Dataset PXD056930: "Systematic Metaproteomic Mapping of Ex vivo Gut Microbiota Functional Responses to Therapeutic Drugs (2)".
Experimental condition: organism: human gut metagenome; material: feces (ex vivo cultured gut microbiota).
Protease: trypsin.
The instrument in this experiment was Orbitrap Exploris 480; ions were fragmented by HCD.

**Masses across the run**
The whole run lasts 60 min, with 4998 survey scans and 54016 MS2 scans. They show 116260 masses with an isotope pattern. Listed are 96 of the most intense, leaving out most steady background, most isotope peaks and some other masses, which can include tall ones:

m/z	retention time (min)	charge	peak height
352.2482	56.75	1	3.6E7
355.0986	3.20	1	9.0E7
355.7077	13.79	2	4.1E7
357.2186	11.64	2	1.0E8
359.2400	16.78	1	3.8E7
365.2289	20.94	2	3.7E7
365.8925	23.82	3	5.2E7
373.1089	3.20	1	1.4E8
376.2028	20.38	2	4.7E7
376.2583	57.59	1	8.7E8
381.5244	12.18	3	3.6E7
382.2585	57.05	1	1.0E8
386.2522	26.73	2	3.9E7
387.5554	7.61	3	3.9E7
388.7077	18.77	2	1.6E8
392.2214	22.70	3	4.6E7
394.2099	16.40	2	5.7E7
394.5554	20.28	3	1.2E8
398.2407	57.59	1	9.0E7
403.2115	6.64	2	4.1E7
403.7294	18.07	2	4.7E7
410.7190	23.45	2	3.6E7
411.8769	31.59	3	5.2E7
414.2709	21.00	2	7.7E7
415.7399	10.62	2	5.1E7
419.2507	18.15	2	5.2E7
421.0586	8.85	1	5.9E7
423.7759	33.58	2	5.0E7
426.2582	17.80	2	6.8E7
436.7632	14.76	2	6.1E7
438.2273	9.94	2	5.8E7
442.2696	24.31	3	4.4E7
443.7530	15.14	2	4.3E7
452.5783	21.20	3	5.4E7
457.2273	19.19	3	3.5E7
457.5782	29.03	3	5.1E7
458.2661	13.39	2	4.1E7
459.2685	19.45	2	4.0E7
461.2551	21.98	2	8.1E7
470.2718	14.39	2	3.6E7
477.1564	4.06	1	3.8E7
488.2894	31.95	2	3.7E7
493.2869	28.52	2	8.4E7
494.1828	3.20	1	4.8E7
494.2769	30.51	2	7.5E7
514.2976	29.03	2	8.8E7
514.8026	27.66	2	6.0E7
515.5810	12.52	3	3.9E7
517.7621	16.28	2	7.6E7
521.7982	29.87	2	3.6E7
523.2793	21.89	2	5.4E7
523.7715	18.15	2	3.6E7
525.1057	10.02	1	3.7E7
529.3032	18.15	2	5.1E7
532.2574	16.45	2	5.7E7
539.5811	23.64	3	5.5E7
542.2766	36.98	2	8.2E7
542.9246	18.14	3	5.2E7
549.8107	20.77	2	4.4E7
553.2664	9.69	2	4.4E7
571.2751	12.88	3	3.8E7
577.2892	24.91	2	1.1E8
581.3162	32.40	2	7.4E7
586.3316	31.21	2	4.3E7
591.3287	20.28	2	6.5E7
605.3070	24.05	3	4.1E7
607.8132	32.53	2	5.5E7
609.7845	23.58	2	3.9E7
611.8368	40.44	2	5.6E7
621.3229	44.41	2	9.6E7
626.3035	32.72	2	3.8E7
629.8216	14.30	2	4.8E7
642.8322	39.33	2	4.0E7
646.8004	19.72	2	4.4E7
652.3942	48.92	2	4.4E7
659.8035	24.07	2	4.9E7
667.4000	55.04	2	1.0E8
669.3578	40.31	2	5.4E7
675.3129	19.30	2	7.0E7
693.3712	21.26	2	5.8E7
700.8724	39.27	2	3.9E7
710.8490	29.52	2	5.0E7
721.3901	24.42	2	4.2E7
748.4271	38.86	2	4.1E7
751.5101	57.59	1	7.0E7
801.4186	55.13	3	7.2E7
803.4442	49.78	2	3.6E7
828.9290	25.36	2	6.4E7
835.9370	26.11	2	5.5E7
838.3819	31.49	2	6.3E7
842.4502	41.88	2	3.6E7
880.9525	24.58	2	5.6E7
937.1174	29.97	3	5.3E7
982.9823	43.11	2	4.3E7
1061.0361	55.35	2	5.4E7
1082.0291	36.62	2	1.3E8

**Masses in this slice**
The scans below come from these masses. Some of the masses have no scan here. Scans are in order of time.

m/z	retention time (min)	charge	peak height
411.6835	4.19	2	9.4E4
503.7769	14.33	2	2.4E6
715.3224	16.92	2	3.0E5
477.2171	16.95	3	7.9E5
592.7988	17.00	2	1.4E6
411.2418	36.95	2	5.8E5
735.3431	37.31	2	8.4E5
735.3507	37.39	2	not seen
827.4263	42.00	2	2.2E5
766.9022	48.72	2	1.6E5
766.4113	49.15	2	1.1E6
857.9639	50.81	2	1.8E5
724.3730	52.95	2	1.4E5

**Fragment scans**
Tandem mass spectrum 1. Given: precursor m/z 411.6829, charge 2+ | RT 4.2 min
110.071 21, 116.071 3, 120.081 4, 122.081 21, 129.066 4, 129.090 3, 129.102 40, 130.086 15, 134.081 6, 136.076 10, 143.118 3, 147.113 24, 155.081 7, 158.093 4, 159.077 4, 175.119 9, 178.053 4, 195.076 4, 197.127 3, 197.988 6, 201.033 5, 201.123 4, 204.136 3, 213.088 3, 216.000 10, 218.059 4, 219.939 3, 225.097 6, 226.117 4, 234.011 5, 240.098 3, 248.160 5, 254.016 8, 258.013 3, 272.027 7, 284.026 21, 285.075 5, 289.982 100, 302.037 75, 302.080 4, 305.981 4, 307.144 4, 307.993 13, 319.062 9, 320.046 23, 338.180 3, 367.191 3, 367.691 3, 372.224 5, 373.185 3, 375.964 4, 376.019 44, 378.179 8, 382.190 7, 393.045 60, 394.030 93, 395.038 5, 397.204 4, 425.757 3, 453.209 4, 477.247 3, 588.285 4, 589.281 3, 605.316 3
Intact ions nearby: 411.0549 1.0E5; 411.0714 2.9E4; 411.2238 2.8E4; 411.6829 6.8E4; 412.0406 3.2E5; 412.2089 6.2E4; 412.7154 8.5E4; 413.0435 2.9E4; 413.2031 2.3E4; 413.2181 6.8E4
Peptide call: GC[Carbamidomethyl]QVAC[Carbamidomethyl]K
Assignment confidence: fair, 80%
Other possibilities: none in contention
Fragment assignments: y1 at 147.113, y2 at 307.144, y3 at 378.179, y4 at 477.247, b2 at 218.059, y1-H2O at 129.102, y1-NH3 at 130.086, y5-NH3 at 588.285

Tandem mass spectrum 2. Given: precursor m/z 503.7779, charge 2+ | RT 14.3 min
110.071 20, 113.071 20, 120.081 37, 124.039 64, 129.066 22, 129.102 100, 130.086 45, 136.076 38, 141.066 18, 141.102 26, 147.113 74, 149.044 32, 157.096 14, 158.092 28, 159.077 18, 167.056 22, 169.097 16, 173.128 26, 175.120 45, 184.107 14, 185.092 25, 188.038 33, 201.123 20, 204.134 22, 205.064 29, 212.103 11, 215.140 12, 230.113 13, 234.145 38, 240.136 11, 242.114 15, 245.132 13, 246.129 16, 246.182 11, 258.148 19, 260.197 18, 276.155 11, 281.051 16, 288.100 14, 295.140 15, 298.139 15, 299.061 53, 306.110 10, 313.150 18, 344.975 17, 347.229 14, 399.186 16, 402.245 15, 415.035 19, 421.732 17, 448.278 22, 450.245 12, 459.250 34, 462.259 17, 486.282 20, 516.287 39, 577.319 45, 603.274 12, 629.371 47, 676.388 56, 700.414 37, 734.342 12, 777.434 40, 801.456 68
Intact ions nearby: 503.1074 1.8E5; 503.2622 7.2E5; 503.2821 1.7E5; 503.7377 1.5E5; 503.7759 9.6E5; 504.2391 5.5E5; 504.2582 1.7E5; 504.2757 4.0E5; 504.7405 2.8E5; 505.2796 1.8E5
Peptide call: AGTTVETLSK
Assignment confidence: good, 90%
Other possibilities: none in contention
Fragment assignments: y1 at 147.113, y2 at 234.145, y3 at 347.229, y4 at 448.278, y5 at 577.319, y6 at 676.388, y7 at 777.434, b2 at 129.066, b3 at 230.113, y1-H2O at 129.102, y1-NH3 at 130.086, y9-H2O²⁺ at 459.250, b3-H2O at 212.103, b4-H2O at 313.150
Probable co-eluting peptide: GM[Oxidation]TALNAGVR, 2+, precursor 503.26. Ions: y1 at 175.120, b2 at 205.064, b3 at 306.110, y4 at 402.245, y5 at 516.287, y6 at 629.371, y7 at 700.414, y8 at 801.456

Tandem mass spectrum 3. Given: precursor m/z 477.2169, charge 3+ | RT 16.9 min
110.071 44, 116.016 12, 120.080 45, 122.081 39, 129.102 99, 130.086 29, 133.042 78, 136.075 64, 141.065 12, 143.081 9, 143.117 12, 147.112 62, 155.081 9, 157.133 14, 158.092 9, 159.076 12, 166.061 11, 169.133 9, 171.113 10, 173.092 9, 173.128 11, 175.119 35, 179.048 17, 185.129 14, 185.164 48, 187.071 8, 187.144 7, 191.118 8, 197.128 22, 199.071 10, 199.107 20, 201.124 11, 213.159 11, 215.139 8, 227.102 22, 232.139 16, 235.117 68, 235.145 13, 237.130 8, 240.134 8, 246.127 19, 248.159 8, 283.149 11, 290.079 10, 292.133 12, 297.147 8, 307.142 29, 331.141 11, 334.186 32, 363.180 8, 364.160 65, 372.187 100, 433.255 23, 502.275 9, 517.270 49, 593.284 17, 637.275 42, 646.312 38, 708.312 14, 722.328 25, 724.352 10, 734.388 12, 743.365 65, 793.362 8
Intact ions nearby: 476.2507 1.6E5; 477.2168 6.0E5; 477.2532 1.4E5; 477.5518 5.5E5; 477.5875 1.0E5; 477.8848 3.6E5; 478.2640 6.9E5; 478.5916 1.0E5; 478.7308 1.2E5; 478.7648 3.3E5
Peptide call: PHVVC[Carbamidomethyl]EAC[Carbamidomethyl]IGC[Carbamidomethyl]K
Assignment confidence: firm, 99%
Other possibilities: none in contention
Fragment assignments: y1 at 147.112, y2 at 307.142, y3 at 364.160, y5 at 637.275, y6 at 708.312, b2 at 235.117, b3 at 334.186, b4 at 433.255, b5 at 593.284, b5²⁺ at 297.147, b6 at 722.328, b7 at 793.362, y1-H2O at 129.102, y1-NH3 at 130.086, internal-C[Carbamidomethyl]IG at 331.141, imm H at 110.071, imm C(cam) at 133.042

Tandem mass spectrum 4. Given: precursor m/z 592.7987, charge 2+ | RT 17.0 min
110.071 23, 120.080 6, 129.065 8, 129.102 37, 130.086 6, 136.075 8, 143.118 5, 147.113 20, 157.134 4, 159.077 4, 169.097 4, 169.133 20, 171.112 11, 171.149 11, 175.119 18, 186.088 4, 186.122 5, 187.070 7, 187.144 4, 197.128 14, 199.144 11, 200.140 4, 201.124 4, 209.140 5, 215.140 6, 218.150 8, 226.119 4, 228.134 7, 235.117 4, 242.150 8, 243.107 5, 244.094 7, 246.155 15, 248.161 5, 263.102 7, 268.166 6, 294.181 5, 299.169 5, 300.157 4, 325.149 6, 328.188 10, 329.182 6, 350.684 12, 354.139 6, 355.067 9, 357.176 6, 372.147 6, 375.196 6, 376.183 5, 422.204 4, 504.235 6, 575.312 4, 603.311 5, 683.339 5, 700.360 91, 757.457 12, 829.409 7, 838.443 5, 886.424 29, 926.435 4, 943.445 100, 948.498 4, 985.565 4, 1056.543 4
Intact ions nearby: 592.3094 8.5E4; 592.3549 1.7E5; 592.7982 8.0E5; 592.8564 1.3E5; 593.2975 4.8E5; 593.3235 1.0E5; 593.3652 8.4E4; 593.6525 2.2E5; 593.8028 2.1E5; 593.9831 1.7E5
Peptide call: GAIGGEPVEEAR
Assignment confidence: firm, 99%
Other possibilities: none in contention
Fragment assignments: y1 at 175.119, y2 at 246.155, y3 at 375.196, y4 at 504.235, y5 at 603.311, y6 at 700.360, y6²⁺ at 350.684, y7 at 829.409, y8 at 886.424, y9 at 943.445, y10 at 1056.543, b2 at 129.065, b3 at 242.150, b4 at 299.169, y6-NH3 at 683.339, internal-IG-CO at 143.118, internal-GE-CO at 159.077, internal-PV-CO at 169.133, internal-IG at 171.112, internal-GE at 187.070, internal-PV at 197.128, internal-IGG at 228.134, internal-GGE at 244.094, internal-IGGE at 357.176

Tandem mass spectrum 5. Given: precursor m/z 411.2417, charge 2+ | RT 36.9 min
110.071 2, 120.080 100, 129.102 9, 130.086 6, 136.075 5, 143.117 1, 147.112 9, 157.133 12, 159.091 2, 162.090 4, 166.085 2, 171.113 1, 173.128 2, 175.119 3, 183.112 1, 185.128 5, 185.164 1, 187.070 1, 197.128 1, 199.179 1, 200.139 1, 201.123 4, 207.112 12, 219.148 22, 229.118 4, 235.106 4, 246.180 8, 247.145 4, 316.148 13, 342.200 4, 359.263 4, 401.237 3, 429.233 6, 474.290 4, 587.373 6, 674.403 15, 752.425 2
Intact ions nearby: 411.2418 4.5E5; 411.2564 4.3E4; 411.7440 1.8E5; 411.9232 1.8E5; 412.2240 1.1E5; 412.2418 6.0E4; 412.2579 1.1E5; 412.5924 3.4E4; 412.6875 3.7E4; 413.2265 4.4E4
Peptide call: FSLDLVK
Assignment confidence: good, 90%
Other possibilities: AYDLLVK [speculative, 10%]
The fragments do not clearly separate these candidates.
Fragment assignments, assuming the first: y1 at 147.112, y2 at 246.180, y3 at 359.263, y4 at 474.290, y5 at 587.373, y6 at 674.403, b2 at 235.106, y1-H2O at 129.102, y1-NH3 at 130.086, a2 at 207.112, internal-SL-CO at 173.128, internal-SL-H2O at 183.112, internal-SL at 201.123, internal-LD at 229.118, internal-SLD at 316.148, internal-LDL at 342.200, internal-SLDL at 429.233, imm F at 120.080

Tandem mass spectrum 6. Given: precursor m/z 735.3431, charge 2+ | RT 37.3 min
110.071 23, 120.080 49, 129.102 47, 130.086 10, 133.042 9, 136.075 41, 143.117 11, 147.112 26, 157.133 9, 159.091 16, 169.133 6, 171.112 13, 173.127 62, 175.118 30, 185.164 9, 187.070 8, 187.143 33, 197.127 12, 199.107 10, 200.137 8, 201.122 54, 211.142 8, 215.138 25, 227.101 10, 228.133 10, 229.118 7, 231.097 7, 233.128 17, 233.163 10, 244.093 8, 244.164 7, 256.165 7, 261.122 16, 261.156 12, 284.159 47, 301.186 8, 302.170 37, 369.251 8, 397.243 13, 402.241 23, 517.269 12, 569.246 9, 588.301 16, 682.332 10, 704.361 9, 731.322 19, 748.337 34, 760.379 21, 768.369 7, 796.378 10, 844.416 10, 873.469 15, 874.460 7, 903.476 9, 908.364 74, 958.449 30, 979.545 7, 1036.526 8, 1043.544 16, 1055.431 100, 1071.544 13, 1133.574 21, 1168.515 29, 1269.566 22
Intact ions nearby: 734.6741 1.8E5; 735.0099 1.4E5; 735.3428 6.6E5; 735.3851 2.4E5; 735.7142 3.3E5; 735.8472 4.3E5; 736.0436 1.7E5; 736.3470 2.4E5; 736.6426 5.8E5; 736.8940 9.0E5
Peptide call: SLTLFC[Carbamidomethyl]C[Carbamidomethyl]ADQVR
Assignment confidence: good, 90%
Other possibilities: none in contention
Fragment assignments: y1 at 175.118, y3 at 402.241, y4 at 517.269, y5 at 588.301, y6 at 748.337, y7 at 908.364, y8 at 1055.431, y9 at 1168.515, y10 at 1269.566, b2 at 201.122, b3 at 302.170, b3-H2O at 284.159, b4-H2O at 397.243, a2 at 173.127, internal-AD at 187.070, internal-LT-CO at 187.143, internal-LT-H2O at 197.127, internal-QV-CO at 200.137, internal-LT at 215.138, internal-QV at 228.133, internal-LF-CO at 233.163, internal-DQ at 244.093, internal-LF at 261.156, imm F at 120.080, imm C(cam) at 133.042

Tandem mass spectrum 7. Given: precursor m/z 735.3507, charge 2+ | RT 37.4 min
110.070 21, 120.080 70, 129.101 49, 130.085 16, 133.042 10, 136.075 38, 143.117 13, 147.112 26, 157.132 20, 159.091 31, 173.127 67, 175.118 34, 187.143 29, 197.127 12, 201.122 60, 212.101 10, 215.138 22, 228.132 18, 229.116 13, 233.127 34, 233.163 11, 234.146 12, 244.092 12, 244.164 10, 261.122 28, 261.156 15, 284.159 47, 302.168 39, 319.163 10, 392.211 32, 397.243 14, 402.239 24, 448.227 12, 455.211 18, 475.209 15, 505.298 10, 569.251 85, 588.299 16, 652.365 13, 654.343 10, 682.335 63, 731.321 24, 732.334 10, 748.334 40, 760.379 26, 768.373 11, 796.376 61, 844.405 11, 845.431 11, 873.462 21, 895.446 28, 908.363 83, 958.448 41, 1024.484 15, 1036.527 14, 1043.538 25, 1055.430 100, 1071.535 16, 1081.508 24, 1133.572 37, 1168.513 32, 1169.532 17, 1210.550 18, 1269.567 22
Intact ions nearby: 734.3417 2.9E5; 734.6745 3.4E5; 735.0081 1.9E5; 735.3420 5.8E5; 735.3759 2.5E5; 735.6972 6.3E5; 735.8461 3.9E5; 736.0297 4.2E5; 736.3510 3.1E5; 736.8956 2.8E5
The same precursor as scan 6 and at about the same time. Recurring here: scan 6's y1, y3, y5, y6, y7, y8, y9 and y10.
Peptide call: SLTLFC[Carbamidomethyl]C[Carbamidomethyl]ADQVR
Assignment confidence: firm, 99%
Other possibilities: none in contention
Fragment assignments: y1 at 175.118, y3 at 402.239, y5 at 588.299, y6 at 748.334, y7 at 908.363, y8 at 1055.430, y9 at 1168.513, y10 at 1269.567, b2 at 201.122, b3 at 302.168, b3-H2O at 284.159, b4-H2O at 397.243, a2 at 173.127, imm F at 120.080, imm C(cam) at 133.042

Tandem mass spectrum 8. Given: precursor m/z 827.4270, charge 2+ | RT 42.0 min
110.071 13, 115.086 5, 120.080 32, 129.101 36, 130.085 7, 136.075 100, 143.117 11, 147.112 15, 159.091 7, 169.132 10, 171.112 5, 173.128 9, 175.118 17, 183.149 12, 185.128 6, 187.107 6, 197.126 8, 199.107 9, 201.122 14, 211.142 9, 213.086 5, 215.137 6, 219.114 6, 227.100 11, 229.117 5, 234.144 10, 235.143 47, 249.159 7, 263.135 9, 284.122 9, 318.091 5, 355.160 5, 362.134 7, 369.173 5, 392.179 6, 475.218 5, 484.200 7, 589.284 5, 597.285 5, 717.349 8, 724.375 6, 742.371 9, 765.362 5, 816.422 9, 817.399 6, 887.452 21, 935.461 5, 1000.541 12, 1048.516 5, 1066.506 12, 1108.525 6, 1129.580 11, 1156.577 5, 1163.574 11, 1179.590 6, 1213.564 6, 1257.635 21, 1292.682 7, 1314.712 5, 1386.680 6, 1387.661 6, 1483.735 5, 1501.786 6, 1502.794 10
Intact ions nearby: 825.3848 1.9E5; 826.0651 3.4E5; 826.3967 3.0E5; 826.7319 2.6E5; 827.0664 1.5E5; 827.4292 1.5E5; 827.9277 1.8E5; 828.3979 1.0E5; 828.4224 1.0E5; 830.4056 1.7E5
Peptide call: GLPEGAEIAVQLEGDR
Assignment confidence: firm, 99%
Other possibilities: none in contention
Fragment assignments: y1 at 175.118, y6 at 717.349, y7 at 816.422, y8 at 887.452, y9 at 1000.541, y10 at 1129.580, y12 at 1257.635, y13 at 1386.680, y14 at 1483.735, y14²⁺ at 742.371, b2 at 171.112, b11-NH3 at 1048.516, a2 at 143.117, internal-PEG at 284.122, internal-PEGA at 355.160, internal-PEGAE at 484.200, internal-PEGAEI at 597.285

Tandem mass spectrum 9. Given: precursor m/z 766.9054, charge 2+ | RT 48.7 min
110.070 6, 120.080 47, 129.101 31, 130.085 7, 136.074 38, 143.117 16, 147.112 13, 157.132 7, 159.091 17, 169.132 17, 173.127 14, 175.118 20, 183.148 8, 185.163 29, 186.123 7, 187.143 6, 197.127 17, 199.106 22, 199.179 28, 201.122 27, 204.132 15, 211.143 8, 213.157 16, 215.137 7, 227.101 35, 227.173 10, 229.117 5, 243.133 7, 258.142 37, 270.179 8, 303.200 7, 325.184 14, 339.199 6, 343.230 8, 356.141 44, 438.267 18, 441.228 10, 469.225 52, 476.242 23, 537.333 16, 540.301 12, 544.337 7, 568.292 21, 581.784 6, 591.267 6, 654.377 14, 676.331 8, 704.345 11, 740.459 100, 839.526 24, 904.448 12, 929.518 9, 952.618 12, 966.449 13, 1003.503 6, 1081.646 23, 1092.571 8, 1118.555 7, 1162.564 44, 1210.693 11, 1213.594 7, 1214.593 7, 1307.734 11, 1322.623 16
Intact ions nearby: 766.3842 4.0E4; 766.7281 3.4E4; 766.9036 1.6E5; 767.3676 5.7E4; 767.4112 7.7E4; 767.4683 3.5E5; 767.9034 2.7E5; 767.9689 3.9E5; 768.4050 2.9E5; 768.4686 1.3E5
Peptide call: SLGIPVFDLN[Deamidated]SVDR
Assignment confidence: firm, 99%
Other possibilities: none in contention
Fragment assignments: y1 at 175.118, y4 at 476.242, y5 at 591.267, y6 at 704.345, y8 at 966.449, y10 at 1162.564, y10²⁺ at 581.784, b2 at 201.122, b3 at 258.142, a2 at 173.127, imm F at 120.080

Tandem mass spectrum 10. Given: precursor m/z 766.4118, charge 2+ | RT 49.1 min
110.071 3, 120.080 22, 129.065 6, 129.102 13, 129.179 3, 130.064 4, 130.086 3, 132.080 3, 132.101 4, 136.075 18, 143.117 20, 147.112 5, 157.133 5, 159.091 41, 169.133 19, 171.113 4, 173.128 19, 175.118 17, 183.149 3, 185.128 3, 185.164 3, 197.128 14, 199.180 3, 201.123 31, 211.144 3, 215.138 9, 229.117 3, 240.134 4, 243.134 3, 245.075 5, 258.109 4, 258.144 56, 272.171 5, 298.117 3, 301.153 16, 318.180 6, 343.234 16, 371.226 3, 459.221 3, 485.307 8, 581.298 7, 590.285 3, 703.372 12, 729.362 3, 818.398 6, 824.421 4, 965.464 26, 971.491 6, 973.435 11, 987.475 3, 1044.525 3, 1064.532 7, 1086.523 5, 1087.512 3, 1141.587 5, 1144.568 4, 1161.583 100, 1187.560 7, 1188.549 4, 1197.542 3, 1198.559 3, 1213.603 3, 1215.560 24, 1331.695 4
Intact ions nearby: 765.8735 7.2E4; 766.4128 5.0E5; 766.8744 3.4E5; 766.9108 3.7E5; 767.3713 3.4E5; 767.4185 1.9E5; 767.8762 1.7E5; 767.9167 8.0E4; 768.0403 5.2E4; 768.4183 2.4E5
Relative to scan 9, the neutral mass is about 0.99 Da lighter. Shared peaks include that scan's b2, b3 and y1. Moved by the same mass, divided by the ion's charge: that scan's y5 to 590.285, y6 to 703.372, y8 to 965.464, y10 to 1161.583, y10²⁺ to 581.298.
Peptide call: SLGIPVFDLNSVDR
Assignment confidence: firm, 99%
Other possibilities: none in contention
Fragment assignments: y1 at 175.118, y5 at 590.285, y6 at 703.372, y7 at 818.398, y8 at 965.464, y9 at 1064.532, y10 at 1161.583, y10²⁺ at 581.298, y12 at 1331.695, b2 at 201.123, b3 at 258.144, b4 at 371.226, y4-NH3 at 459.221, y10-NH3 at 1144.568, b3-H2O at 240.134, a2 at 173.128, a4 at 343.234, internal-LG-CO at 143.117, internal-PV-CO at 169.133, internal-LG at 171.113, internal-IP-CO at 183.149, internal-PV at 197.128, internal-IP at 211.144, internal-DL at 229.117, imm F at 120.080

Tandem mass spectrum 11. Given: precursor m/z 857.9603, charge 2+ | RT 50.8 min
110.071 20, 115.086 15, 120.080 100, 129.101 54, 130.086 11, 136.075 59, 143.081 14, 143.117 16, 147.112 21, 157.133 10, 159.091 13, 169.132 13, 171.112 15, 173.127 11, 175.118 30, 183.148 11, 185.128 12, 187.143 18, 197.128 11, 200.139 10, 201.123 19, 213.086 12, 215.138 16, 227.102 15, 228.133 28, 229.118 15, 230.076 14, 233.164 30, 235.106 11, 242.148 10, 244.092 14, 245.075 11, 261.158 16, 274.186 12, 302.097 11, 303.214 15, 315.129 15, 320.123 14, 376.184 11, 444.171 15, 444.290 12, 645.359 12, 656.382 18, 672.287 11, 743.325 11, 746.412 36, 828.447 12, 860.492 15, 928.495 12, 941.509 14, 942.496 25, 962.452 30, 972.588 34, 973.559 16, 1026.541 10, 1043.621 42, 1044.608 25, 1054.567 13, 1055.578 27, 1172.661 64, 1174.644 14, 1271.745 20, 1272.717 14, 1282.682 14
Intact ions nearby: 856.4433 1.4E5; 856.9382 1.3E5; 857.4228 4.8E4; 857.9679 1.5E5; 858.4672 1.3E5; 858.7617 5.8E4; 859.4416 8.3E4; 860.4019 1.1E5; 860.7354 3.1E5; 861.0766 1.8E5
Peptide call: AAGDEVEALITNIDRK
Assignment confidence: good, 90%
Other possibilities: none in contention
Fragment assignments: y1 at 147.112, y2 at 303.214, y5 at 645.359, y6 at 746.412, y8 at 972.588, y9 at 1043.621, y10 at 1172.661, y11 at 1271.745, b2 at 143.081, b4 at 315.129, b5 at 444.171, b7 at 672.287, b8 at 743.325, y1-H2O at 129.101, y1-NH3 at 130.086, a2 at 115.086, internal-AGD at 244.092, internal-GDE at 302.097

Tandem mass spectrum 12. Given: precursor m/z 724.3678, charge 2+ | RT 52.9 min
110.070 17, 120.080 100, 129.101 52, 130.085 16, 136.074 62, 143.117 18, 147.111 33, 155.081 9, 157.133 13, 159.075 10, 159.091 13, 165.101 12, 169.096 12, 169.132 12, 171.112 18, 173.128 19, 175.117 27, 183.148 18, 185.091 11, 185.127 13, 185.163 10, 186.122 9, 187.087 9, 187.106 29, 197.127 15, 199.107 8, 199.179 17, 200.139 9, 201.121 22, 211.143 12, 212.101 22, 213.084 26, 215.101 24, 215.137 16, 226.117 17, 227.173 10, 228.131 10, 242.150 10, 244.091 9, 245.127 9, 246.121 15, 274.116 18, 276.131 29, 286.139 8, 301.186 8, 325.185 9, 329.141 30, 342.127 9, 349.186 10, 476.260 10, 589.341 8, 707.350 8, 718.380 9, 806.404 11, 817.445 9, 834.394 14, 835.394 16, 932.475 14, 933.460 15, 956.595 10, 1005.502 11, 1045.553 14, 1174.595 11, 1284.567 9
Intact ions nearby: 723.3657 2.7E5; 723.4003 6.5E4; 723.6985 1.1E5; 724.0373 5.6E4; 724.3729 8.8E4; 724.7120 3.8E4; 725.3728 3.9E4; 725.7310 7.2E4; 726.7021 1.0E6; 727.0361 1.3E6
Peptide call: SWELDVELPGFR
Assignment confidence: firm, 99%
Other possibilities: none in contention
Fragment assignments: y1 at 175.117, y4 at 476.260, y5 at 589.341, y6 at 718.380, y7 at 817.445, y8 at 932.475, y9 at 1045.553, y10 at 1174.595, b2 at 274.116, a2 at 246.121, imm F at 120.080, imm W at 159.091

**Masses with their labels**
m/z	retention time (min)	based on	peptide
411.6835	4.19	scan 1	GC[Carbamidomethyl]QVAC[Carbamidomethyl]K (uncertain)
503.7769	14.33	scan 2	AGTTVETLSK
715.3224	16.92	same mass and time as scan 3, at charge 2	PHVVC[Carbamidomethyl]EAC[Carbamidomethyl]IGC[Carbamidomethyl]K
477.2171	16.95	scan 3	PHVVC[Carbamidomethyl]EAC[Carbamidomethyl]IGC[Carbamidomethyl]K
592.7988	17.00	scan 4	GAIGGEPVEEAR
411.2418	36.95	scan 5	FSLDLVK
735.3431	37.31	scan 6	SLTLFC[Carbamidomethyl]C[Carbamidomethyl]ADQVR
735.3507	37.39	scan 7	SLTLFC[Carbamidomethyl]C[Carbamidomethyl]ADQVR
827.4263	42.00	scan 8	GLPEGAEIAVQLEGDR
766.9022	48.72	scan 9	SLGIPVFDLN[Deamidated]SVDR
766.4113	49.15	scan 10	SLGIPVFDLNSVDR
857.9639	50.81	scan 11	AAGDEVEALITNIDRK
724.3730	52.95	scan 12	SWELDVELPGFR